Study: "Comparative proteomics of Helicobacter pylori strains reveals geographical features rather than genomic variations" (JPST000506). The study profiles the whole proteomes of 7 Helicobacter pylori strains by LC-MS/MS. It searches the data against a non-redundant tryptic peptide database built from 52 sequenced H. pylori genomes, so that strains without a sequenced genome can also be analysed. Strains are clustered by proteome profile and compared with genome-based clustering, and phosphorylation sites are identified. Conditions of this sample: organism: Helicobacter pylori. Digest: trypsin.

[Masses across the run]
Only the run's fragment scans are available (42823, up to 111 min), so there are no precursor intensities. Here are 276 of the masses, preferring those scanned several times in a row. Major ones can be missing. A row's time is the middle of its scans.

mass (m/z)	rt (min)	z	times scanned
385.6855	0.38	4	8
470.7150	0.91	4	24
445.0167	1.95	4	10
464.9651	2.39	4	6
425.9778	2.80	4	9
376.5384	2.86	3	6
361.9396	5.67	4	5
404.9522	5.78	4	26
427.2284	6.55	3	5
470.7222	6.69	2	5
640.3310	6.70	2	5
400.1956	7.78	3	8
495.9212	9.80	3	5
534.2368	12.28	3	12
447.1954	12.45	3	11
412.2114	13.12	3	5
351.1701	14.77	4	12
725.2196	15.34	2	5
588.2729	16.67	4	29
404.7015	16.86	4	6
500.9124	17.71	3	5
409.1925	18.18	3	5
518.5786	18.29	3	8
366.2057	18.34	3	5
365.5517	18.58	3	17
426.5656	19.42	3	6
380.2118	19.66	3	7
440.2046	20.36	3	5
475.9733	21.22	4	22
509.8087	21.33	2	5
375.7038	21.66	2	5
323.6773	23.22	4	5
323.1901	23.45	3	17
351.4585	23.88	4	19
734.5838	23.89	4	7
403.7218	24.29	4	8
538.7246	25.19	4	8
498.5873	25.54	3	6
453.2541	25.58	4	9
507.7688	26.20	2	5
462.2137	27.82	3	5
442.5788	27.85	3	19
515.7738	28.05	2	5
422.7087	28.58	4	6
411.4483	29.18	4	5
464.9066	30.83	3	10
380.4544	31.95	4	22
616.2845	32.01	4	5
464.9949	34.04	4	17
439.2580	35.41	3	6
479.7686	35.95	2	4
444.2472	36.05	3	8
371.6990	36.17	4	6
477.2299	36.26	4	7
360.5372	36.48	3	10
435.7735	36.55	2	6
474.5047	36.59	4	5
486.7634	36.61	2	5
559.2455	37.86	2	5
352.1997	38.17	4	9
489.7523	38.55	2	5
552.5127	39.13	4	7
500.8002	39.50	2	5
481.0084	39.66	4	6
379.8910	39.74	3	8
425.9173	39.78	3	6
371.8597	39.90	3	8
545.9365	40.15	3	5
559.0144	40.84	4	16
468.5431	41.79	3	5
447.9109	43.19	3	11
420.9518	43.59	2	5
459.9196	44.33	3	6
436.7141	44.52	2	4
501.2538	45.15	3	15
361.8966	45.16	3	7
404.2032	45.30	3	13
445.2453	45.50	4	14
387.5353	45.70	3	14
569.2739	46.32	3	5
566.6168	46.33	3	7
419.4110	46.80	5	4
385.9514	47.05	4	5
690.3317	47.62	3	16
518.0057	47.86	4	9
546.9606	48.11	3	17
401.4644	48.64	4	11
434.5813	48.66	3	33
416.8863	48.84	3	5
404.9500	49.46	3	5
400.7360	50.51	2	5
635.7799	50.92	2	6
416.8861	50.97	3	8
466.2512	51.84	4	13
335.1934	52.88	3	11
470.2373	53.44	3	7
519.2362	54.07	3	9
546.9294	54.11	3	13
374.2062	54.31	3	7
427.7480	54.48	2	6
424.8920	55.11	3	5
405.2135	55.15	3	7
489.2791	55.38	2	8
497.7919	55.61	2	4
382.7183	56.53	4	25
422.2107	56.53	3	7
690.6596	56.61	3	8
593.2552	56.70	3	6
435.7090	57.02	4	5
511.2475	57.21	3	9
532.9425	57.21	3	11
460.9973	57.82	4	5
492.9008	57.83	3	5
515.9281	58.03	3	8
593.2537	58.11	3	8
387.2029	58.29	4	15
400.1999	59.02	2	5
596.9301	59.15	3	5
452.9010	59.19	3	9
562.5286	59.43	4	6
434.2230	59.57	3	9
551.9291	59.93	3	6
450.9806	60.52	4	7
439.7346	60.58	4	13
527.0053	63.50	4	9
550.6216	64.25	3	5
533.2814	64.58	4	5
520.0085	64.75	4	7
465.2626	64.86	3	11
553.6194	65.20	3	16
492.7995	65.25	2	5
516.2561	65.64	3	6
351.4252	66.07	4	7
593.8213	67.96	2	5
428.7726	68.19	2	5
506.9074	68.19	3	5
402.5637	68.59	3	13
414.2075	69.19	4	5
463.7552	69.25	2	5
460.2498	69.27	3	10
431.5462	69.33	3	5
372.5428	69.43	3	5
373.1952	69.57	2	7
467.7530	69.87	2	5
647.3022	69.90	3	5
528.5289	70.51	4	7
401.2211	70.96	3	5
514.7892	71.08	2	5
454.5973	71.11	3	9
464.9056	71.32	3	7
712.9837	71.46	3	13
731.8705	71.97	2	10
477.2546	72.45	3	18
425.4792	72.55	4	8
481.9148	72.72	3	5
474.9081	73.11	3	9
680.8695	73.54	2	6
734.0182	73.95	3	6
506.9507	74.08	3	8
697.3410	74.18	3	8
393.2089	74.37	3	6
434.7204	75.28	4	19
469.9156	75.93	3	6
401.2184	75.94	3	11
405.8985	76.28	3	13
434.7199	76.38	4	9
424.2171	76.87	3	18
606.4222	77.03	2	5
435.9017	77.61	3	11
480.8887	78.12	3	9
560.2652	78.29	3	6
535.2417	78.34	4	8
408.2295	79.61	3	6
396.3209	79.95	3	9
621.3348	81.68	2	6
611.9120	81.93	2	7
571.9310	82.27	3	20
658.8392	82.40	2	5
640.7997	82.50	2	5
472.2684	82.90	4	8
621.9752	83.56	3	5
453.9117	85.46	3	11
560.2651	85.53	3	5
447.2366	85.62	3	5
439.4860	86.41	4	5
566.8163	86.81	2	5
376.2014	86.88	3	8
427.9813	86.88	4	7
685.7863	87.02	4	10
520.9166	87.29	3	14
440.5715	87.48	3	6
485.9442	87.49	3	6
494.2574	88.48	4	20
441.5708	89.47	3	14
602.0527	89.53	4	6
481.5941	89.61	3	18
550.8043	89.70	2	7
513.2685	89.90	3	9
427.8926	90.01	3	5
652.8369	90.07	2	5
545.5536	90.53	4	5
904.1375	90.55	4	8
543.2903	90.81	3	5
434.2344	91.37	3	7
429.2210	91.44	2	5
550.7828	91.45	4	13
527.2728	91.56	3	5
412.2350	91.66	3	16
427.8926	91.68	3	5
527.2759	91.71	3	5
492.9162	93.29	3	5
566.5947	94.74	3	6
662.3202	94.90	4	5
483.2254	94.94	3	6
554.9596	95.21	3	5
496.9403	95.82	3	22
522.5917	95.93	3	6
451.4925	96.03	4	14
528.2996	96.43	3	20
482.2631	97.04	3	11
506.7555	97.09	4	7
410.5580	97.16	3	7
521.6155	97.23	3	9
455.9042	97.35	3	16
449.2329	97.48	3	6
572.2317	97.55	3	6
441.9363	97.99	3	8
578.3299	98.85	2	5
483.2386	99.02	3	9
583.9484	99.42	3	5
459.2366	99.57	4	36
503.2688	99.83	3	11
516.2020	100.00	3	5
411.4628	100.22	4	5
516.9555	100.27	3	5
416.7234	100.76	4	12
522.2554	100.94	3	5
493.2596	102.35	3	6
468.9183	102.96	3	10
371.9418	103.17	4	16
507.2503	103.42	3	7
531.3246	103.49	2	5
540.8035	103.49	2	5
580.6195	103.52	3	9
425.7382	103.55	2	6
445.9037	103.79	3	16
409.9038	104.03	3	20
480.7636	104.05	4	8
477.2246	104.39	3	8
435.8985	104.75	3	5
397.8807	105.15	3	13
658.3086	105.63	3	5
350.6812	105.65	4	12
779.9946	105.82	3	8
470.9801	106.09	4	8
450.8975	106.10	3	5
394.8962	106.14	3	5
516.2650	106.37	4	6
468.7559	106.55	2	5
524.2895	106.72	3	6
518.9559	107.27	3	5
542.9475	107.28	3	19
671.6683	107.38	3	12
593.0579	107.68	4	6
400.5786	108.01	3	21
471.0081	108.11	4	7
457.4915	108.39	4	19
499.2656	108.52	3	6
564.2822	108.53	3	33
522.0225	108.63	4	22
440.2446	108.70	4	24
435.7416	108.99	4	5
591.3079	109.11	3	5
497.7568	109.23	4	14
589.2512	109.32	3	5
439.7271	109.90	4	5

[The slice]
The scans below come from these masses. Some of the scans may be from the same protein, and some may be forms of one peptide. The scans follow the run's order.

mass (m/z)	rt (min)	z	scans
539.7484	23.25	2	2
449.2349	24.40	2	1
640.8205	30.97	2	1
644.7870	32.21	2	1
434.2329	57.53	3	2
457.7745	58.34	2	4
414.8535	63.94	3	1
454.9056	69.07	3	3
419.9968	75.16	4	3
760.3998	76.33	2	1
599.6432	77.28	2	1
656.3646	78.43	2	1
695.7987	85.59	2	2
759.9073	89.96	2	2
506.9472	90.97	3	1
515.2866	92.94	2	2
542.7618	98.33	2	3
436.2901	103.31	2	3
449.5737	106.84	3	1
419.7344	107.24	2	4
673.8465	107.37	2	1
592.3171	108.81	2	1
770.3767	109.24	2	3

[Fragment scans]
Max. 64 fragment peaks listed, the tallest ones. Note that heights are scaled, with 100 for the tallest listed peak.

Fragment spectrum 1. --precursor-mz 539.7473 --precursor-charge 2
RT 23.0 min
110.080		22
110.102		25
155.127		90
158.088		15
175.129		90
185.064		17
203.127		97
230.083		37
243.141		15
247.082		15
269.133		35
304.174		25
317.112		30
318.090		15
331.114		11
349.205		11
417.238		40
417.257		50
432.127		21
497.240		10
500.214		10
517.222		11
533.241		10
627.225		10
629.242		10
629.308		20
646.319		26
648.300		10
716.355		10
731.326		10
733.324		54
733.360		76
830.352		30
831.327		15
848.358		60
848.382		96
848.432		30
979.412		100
Peptide call: VMDSNDLER 0.99
From: Large ribosomal subunit assembly factor BipA (bipA, O25225)
What each peak is:
  417.24 y3
  646.32 y5
  733.36 y6
  848.38 y7
  979.41 y8
  830.35 y7-H2O
  317.11 internal DSN

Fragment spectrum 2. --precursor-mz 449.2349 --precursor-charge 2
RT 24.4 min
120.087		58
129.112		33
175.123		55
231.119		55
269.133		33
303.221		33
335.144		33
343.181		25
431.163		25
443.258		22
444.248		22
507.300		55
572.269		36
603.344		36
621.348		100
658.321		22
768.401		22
Peptide call: EFNGFKR 0.98
From: a variant or close relative of 2,3-bisphosphoglycerate-independent phosphoglycerate mutase (gpmI, P56196)
What each peak is:
  507.30 y4
  621.35 y5
  768.40 y6
  431.16 b4-NH3
  129.11 immonium R

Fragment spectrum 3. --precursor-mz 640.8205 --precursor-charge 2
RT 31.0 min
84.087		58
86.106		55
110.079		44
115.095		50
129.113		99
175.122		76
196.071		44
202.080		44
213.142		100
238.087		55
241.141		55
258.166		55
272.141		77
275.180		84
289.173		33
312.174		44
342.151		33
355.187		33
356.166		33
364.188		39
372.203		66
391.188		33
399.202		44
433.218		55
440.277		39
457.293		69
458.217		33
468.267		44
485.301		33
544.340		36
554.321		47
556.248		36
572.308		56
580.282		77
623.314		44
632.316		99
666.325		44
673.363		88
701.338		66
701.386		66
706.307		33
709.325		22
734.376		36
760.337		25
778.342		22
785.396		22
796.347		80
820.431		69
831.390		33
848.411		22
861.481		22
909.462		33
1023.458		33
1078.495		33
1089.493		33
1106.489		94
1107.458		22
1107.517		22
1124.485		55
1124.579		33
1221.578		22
Peptide call: RTNLSEFGSNR 0.99
From: DNA gyrase subunit A (gyrA, A0A6S6PIN4)
What each peak is:
  175.12 y1
  433.22 y4
  580.28 y5
  709.33 y6
  796.35 y7
  372.20 b3
  572.31 b5
  848.41 b7
  778.34 y7-H2O
  1107.52 y10-NH3
  831.39 b7-NH3
  1089.49 b10-NH3
  129.11 a1
  820.43 a7
  632.32 parent-NH3^2

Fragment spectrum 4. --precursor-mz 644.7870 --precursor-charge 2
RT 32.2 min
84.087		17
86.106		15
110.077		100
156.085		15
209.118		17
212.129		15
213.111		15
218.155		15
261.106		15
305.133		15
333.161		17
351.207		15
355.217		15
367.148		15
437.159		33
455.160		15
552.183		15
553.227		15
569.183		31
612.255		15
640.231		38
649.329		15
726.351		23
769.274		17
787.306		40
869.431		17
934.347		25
Peptide call: DSDHNAFFHAK 0.90
From: 2,3-bisphosphoglycerate-independent phosphoglycerate mutase (gpmI, P56196)
What each peak is:
  455.16 b4
  640.23 b6
  787.31 b7

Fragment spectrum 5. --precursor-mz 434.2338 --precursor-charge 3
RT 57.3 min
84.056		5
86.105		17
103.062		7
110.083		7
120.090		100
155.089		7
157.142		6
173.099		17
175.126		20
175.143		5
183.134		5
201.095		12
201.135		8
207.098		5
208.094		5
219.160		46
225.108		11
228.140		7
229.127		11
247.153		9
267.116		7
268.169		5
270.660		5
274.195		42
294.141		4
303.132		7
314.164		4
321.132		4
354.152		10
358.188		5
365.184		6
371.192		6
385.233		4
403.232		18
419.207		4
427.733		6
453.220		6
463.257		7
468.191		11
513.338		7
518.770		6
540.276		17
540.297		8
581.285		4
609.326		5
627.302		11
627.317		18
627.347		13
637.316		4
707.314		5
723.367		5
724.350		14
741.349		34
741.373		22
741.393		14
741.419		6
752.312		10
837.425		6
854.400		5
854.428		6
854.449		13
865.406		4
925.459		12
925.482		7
Peptide call: FVEALNSHEVR 0.99
From: nicotinate-nucleotide diphosphorylase (carboxylating) (F7218_02170, A0A7K1NZN9)
What each peak is:
  403.23 y3
  540.30 y4
  627.32 y5
  314.16 y5^2
  741.37 y6
  371.19 y6^2
  854.45 y7
  427.73 y7^2
  925.48 y8
  463.26 y8^2
  723.37 y6-H2O
  724.35 y6-NH3
  837.43 y7-NH3
  419.21 y7-NH3^2
  518.77 y9-H2O^2

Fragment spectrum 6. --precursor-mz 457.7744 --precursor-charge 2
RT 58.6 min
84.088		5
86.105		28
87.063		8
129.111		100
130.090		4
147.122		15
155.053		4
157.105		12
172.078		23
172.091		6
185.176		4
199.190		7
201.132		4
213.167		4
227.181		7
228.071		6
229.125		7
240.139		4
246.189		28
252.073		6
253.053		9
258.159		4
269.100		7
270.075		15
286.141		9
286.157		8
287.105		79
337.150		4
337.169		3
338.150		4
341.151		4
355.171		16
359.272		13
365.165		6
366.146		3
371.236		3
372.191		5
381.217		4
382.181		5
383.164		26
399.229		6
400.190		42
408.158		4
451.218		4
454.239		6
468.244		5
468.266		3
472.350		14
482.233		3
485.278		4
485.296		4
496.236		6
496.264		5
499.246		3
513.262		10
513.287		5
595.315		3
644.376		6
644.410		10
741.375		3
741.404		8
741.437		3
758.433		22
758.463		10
Peptide call: GVNGDLIVK 0.90
From: S-ribosylhomocysteine lyase (luxS, O24931)
What each peak is:
  359.27 y3
  472.35 y4
  644.41 y6
  758.43 y7
  741.40 y7-NH3

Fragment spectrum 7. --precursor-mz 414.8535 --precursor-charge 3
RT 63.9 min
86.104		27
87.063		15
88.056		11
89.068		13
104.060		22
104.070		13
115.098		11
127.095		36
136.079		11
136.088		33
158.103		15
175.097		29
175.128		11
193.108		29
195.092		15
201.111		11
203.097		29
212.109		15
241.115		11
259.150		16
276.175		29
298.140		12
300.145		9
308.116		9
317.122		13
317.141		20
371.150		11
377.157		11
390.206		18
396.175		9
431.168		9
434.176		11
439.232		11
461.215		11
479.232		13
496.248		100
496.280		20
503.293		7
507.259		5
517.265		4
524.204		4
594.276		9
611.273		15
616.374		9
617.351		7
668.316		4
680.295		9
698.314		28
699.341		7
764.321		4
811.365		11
Peptide call: AMNPMSDGYTR 0.99
From: Large ribosomal subunit assembly factor BipA (bipA, O25225)
What each peak is:
  439.23 y3
  496.25 y4
  611.27 y5
  698.31 y6
  317.12 b3
  479.23 y4-NH3
  680.30 y6-H2O
  396.18 b4-H2O

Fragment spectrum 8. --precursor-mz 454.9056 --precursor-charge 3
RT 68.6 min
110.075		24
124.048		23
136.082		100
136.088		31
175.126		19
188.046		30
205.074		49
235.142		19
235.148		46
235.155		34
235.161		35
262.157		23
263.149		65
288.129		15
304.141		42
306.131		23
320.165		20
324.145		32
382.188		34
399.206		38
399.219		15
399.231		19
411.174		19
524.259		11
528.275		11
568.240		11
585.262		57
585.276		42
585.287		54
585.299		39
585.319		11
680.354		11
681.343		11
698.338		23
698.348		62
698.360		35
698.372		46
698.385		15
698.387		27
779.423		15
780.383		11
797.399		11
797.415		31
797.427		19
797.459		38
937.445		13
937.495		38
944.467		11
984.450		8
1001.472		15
Peptide call: VYVGM[Oxidation]VIGEHSR 0.99
From: Large ribosomal subunit assembly factor BipA (bipA, O25225)
What each peak is:
  399.21 y3
  585.28 y5
  698.36 y6
  797.43 y7
  399.22 y7^2
  944.47 y8
  382.19 y3-NH3
  680.35 y6-H2O
  681.34 y6-NH3
  779.42 y7-H2O
  984.45 y9-NH3
  235.14 a2

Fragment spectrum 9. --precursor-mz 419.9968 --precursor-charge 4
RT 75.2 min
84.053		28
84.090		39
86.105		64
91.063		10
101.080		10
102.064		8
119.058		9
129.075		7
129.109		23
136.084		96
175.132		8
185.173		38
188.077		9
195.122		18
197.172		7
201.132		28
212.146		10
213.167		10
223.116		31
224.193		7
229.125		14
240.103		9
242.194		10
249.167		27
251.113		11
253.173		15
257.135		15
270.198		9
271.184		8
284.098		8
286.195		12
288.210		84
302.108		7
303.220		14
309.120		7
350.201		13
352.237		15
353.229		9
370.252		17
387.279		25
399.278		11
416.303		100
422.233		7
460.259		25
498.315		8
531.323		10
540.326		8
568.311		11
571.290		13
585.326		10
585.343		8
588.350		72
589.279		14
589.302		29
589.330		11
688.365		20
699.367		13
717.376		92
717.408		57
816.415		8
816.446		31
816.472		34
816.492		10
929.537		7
Peptide call: KIQQSYLVEGDLRK 0.99
From: Small ribosomal subunit protein uS13 (rpsM, P56020)
What each peak is:
  303.22 y2
  416.30 y3
  531.32 y4
  588.35 y5
  717.38 y6
  816.45 y7
  929.54 y8
  370.25 b3
  498.32 b4
  585.34 b5
  399.28 y3-NH3
  699.37 y6-H2O
  350.20 y6-H2O^2
  352.24 b3-H2O
  568.31 b5-NH3
  422.23 b7-H2O^2

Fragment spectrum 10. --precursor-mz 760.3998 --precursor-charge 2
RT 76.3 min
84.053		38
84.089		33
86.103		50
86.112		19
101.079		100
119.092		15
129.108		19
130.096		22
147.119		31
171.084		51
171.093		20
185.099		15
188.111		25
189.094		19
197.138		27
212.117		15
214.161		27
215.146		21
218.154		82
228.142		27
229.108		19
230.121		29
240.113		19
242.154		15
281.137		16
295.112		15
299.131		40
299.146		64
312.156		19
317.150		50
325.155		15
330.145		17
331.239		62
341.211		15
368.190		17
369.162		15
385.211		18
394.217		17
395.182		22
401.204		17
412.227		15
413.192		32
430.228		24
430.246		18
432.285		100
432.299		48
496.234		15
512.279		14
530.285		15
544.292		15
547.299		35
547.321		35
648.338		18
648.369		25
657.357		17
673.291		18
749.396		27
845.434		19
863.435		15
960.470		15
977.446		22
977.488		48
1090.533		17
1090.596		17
Peptide call: STQLLNNTTN[Deamidated]TLAK 0.98
From: Adhesin (alpB, A0PAR7)
What each peak is:
  218.15 y2
  331.24 y3
  432.29 y4
  547.30 y5
  648.37 y6
  749.40 y7
  863.44 y8
  977.49 y9
  317.15 b3
  430.23 b4
  657.36 b6
  530.29 y5-NH3
  845.43 y8-H2O
  960.47 y9-NH3
  299.13 b3-H2O
  401.20 internal N[Deamidated]TLA

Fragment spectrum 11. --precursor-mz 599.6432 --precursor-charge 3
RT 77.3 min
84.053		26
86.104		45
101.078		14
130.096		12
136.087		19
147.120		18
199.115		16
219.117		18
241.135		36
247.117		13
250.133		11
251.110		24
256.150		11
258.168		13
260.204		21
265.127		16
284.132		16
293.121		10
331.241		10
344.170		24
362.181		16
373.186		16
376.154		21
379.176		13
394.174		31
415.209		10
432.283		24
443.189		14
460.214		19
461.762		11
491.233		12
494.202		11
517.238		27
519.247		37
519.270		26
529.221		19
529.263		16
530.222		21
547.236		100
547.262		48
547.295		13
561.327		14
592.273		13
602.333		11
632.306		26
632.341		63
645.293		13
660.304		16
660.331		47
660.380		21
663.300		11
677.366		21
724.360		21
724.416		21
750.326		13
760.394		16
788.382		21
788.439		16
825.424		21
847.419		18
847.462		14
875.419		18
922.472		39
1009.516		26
Peptide call: TRDSSIQSPTYETALK 0.99
From: 2-dehydro-3-deoxyphosphooctonate aldolase (kdsA, A0ABD7CB21)
What each peak is:
  432.28 y4
  561.33 y5
  825.42 y7
  922.47 y8
  1009.52 y9
  373.19 b3
  460.21 b4
  660.33 b6
  788.38 b7
  875.42 b8
  443.19 b4-NH3
  530.22 b5-NH3
  265.13 b5-H2O^2
  760.39 a7
  847.42 a8
  663.30 internal PTYETA

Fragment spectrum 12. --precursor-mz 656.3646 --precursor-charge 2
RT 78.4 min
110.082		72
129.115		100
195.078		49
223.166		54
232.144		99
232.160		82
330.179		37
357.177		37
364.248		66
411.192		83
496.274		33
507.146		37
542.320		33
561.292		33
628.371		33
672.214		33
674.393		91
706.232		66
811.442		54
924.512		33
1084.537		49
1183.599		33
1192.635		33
Peptide call: KVC[Carbamidomethyl]LHLITDGR 0.99
From: 2,3-bisphosphoglycerate-independent phosphoglycerate mutase (gpmI, P56196)
What each peak is:
  232.14 y2
  561.29 y5
  674.39 y6
  811.44 y7
  924.51 y8
  1084.54 y9
  1183.60 y10

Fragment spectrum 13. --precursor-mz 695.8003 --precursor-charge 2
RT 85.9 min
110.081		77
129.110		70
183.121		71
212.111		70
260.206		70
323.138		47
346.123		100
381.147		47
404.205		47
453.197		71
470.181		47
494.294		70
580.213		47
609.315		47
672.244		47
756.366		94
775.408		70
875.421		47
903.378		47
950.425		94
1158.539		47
Peptide call: ETQEM[Oxidation]M[Oxidation]DFSIK 0.90
From: NAD(P)-dependent alcohol dehydrogenase (HK440_06145, A0AAE7DUW1)
What each peak is:
  494.29 y4
  609.32 y5
  756.37 y6
  903.38 y7
  470.18 b4-H2O

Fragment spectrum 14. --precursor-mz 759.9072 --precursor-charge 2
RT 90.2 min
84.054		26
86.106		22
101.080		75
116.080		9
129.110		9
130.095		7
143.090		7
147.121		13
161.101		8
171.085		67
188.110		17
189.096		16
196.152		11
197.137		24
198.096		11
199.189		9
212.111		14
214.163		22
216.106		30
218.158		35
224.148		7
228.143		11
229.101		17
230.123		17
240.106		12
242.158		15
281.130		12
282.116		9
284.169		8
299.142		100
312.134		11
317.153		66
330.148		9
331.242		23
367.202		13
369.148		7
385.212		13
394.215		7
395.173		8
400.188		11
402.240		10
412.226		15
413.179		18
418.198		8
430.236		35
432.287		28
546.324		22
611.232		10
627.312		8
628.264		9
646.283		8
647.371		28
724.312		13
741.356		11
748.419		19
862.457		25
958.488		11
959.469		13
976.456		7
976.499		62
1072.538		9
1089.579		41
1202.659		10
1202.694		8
Compared with scan 10, this peptide measures about 0.99 Da lighter. The peaks in common include that scan's b4 and y4. Moved by the same mass: that scan's y5 to 546.32, y6 to 647.37, y7 to 748.42, y8 to 862.46, y9 to 976.50.
Peptide call: STQLLNNTTNTLAK 0.99
From: Adhesin (alpB, A0PAR7)
What each peak is:
  432.29 y4
  546.32 y5
  647.37 y6
  748.42 y7
  862.46 y8
  976.50 y9
  1089.58 y10
  1202.66 y11
  430.24 b4
  958.49 y9-H2O
  959.47 y9-NH3
  412.23 b4-H2O

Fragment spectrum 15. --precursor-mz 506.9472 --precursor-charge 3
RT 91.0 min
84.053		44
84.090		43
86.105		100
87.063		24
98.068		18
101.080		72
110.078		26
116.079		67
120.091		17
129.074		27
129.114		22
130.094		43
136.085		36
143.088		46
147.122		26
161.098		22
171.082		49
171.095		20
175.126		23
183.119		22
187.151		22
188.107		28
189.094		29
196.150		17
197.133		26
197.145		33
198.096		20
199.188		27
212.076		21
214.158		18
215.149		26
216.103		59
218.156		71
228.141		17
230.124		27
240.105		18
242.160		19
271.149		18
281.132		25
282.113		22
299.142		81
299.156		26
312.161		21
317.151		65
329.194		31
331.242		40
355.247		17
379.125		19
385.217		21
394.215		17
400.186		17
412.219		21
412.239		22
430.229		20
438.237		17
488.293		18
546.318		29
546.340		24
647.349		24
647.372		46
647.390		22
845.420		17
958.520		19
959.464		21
The same neutral mass as scan 14, at another charge. Recurring here: scan 14's b4, y5 and y6.
Peptide call: STQLLNNTTNTLAK 0.90
From: Adhesin (alpB, A0PAR7)
What each peak is:
  546.32 y5
  647.37 y6
  317.15 b3
  430.23 b4
  845.42 y8-NH3
  959.46 y9-NH3
  412.22 b4-H2O

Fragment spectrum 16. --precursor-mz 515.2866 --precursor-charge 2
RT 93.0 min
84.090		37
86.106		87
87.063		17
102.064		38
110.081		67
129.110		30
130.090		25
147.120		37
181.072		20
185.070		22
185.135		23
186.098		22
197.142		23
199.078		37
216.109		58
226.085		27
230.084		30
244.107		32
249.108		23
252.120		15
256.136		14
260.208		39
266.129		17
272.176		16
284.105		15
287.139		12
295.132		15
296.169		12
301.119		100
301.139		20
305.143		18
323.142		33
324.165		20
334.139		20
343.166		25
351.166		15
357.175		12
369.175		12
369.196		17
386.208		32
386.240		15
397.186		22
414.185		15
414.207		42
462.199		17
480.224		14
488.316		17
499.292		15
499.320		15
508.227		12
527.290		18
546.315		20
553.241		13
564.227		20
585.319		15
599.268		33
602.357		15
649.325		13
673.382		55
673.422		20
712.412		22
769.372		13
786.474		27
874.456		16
Peptide call: NEIANDIIK 0.90
From: Polyphosphate kinase (ppk, O25654)
What each peak is:
  488.32 y4
  602.36 y5
  673.38 y6
  786.47 y7
  357.18 b3
  585.32 y5-NH3
  226.09 b2-H2O

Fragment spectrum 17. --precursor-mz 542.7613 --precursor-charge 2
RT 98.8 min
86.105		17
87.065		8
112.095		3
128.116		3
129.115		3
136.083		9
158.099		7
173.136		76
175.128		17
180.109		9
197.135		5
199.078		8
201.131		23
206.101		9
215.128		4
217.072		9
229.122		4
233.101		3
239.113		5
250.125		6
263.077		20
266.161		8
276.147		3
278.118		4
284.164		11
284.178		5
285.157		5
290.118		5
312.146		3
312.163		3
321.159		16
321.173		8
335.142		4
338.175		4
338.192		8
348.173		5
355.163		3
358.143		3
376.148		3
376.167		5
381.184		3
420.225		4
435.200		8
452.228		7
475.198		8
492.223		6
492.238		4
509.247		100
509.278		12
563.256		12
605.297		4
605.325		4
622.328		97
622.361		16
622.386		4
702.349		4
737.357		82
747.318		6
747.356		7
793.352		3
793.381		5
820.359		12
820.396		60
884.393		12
Peptide call: SLM[Oxidation]DLGNYR 0.99
From: Small ribosomal subunit protein uS13 (rpsM, P56020)
What each peak is:
  452.23 y3
  509.25 y4
  622.33 y5
  737.36 y6
  884.39 y7
  321.16 y2-NH3
  435.20 y3-NH3
  492.22 y4-NH3
  605.30 y5-NH3
  820.40 y7-CH4SO
  285.16 internal LGN
  129.12 immonium R

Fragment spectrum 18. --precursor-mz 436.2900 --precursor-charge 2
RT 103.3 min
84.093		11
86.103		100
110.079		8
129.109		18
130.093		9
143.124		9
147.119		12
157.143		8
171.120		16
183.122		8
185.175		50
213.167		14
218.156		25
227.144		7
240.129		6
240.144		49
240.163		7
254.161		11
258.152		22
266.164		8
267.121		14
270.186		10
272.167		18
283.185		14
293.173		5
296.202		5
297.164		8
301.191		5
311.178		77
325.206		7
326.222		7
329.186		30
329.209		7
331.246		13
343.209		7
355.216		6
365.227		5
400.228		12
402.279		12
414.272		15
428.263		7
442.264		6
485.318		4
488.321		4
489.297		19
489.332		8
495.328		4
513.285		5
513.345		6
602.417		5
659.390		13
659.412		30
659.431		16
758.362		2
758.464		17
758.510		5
Peptide call: IVGISAIAK 0.90
From: GTP cyclohydrolase 1 (folE, P56462)
What each peak is:
  402.28 y4
  489.30 y5
  659.41 y7
  758.46 y8
  270.19 b3

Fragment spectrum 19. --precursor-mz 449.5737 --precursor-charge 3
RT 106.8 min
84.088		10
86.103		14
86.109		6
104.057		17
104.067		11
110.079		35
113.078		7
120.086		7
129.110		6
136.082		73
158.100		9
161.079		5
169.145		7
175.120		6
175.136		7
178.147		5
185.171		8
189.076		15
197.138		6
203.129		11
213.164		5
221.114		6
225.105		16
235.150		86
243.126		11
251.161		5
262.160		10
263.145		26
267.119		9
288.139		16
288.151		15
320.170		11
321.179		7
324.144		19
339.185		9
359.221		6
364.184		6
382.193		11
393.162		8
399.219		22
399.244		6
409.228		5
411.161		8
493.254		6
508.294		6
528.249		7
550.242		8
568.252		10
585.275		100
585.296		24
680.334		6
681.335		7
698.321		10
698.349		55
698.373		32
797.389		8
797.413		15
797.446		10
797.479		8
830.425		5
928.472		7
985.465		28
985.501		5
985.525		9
Relative to scan 8, the neutral mass is about 16.00 Da lighter. The peaks in common include scan 8's y5, y6, y7 and y7^2. Moved by the same mass: scan 8's y8 to 928.47.
Peptide call: VYVGMVIGEHSR 0.99
From: Large ribosomal subunit assembly factor BipA (bipA, O25225)
What each peak is:
  175.12 y1
  528.25 y4
  585.28 y5
  698.35 y6
  797.41 y7
  399.22 y7^2
  928.47 y8
  985.50 y9
  493.25 y9^2
  568.25 y5-NH3
  681.34 y6-NH3
  288.14 internal VGM
  411.16 internal GEHS

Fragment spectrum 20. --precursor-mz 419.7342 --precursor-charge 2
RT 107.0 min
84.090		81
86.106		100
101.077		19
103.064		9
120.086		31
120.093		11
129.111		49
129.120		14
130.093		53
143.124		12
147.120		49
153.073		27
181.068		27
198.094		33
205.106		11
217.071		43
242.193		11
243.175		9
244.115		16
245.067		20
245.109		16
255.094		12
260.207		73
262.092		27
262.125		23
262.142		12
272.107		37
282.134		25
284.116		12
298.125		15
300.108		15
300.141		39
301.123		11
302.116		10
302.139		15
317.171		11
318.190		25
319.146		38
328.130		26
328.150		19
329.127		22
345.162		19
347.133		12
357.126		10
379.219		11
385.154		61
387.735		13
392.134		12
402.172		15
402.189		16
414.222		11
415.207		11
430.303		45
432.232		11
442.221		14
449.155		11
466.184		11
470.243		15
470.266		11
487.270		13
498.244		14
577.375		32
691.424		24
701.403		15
Peptide call: M[Oxidation]NFGILK 0.90
From: Adhesin (alpB, A0PAR7)
What each peak is:
  430.30 y4
  577.38 y5
  691.42 y6
  466.18 b4
  392.13 b3-NH3
  449.16 b4-NH3

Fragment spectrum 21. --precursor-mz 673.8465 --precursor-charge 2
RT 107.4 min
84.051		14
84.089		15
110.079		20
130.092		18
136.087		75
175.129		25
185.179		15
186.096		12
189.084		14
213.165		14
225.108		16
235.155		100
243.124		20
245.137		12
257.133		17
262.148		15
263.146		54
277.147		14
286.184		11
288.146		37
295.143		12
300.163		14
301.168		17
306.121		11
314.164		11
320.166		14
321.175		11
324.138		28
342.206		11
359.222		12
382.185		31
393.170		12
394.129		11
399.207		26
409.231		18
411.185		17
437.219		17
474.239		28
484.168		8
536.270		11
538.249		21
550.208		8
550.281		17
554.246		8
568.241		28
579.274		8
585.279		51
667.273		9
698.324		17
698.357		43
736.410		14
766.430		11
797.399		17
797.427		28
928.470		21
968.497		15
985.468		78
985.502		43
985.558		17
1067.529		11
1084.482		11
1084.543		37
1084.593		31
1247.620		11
The same neutral mass as scan 19, in a different charge state. The peaks in common include scan 19's y5, y6, y7, y8 and y9.
Peptide call: VYVGMVIGEHSR 0.99
From: Large ribosomal subunit assembly factor BipA (bipA, O25225)
What each peak is:
  262.15 y2
  399.21 y3
  585.28 y5
  698.36 y6
  797.43 y7
  928.47 y8
  985.50 y9
  1084.54 y10
  1247.62 y11
  382.19 y3-NH3
  568.24 y5-NH3
  1067.53 b10-H2O

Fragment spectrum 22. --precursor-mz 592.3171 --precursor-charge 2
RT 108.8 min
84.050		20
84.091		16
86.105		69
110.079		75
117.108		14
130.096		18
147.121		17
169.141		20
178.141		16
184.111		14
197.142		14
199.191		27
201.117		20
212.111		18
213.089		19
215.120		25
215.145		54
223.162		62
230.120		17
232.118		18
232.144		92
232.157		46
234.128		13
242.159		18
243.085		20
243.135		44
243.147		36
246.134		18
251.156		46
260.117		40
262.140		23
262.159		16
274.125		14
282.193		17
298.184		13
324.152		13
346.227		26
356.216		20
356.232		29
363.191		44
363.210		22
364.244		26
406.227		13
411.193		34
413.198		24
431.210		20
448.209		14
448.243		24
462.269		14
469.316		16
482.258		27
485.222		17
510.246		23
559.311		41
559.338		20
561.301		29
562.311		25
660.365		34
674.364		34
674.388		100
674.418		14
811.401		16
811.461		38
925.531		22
Relative to scan 12, the neutral mass is about 128.10 Da lighter. Recurring here: that scan's y2, y5 and y6.
Peptide call: VC[Carbamidomethyl]LHLITDGR 0.99
From: 2,3-bisphosphoglycerate-independent phosphoglycerate mutase (gpmI, P56196)
What each peak is:
  232.14 y2
  448.21 y4
  561.30 y5
  674.39 y6
  406.23 y7^2
  510.25 b4
  482.26 a4

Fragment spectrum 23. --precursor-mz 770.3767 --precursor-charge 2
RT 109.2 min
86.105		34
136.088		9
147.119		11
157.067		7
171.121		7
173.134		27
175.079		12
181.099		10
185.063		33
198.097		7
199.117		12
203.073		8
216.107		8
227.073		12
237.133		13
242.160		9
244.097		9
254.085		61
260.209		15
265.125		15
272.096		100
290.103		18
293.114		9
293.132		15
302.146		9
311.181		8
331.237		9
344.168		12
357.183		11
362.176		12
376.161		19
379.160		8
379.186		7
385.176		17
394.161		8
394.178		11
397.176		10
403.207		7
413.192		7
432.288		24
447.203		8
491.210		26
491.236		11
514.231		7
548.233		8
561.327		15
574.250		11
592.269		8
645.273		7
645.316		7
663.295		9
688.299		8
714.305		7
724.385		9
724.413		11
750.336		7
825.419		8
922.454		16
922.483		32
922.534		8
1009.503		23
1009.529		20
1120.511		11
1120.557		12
Compared with scan 11, this peptide measures about 257.17 Da lighter. Shared peaks include that scan's y4, y5, y8 and y9.
Peptide call: DSSIQSPTYETALK 0.99
From: 2-dehydro-3-deoxyphosphooctonate aldolase (kdsA, A0ABD7CB21)
What each peak is:
  331.24 y3
  432.29 y4
  561.33 y5
  724.39 y6
  922.48 y8
  1009.53 y9
  290.10 b3
  1120.56 y10-NH3
  385.18 b4-H2O

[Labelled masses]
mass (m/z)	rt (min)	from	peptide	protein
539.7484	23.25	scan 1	VMDSNDLER	bipA
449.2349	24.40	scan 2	EFNGFKR	a variant or close relative of gpmI
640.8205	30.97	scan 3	RTNLSEFGSNR	gyrA
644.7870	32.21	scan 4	DSDHNAFFHAK	gpmI
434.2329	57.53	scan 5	FVEALNSHEVR	nicotinate-nucleotide diphosphorylase (carboxylating) (A0A7K1NZN9)
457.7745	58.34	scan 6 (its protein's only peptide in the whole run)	GVNGDLIVK	luxS (rests on one peptide)
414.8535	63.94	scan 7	AMNPMSDGYTR	bipA
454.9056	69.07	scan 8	VYVGM[Oxidation]VIGEHSR	bipA
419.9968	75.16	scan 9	KIQQSYLVEGDLRK	rpsM
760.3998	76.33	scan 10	STQLLNNTTN[Deamidated]TLAK	alpB
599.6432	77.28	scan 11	TRDSSIQSPTYETALK	kdsA
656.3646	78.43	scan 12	KVC[Carbamidomethyl]LHLITDGR	gpmI
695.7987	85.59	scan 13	ETQEM[Oxidation]M[Oxidation]DFSIK	NAD(P)-dependent alcohol dehydrogenase (A0AAE7DUW1)
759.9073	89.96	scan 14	STQLLNNTTNTLAK	alpB
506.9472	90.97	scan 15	STQLLNNTTNTLAK	alpB
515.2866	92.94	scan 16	NEIANDIIK	ppk
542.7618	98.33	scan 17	SLM[Oxidation]DLGNYR	rpsM
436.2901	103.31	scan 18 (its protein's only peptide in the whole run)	IVGISAIAK	folE (rests on one peptide)
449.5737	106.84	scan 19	VYVGMVIGEHSR	bipA
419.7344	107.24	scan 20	M[Oxidation]NFGILK	alpB
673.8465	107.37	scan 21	VYVGMVIGEHSR	bipA
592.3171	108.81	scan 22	VC[Carbamidomethyl]LHLITDGR	gpmI
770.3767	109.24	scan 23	DSSIQSPTYETALK	kdsA

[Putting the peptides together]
- Scans 1, 7, 8, 19 and 21: 3 peptides of Large ribosomal subunit assembly factor BipA (bipA, O25225). These scans cover residues 41-49, 426-436 and 515-526 of its 599 residues.
- Scans 2, 4, 12 and 22: 4 peptides of 2,3-bisphosphoglycerate-independent phosphoglycerate mutase (gpmI, P56196) or of its close relatives.
- Scans 9 and 17: 2 peptides of Small ribosomal subunit protein uS13 (rpsM, P56020). These scans cover residues 59-72 and 80-88 of its 120 residues.
- Scans 10, 14, 15 and 20: 2 peptides of Adhesin (alpB, A0PAR7). These scans cover residues 318-331 and 471-477 of its 525 residues.
- Scans 11 and 23: 2 peptides of 2-dehydro-3-deoxyphosphooctonate aldolase (kdsA, A0ABD7CB21). These scans cover residues 150-165 of its 276 residues.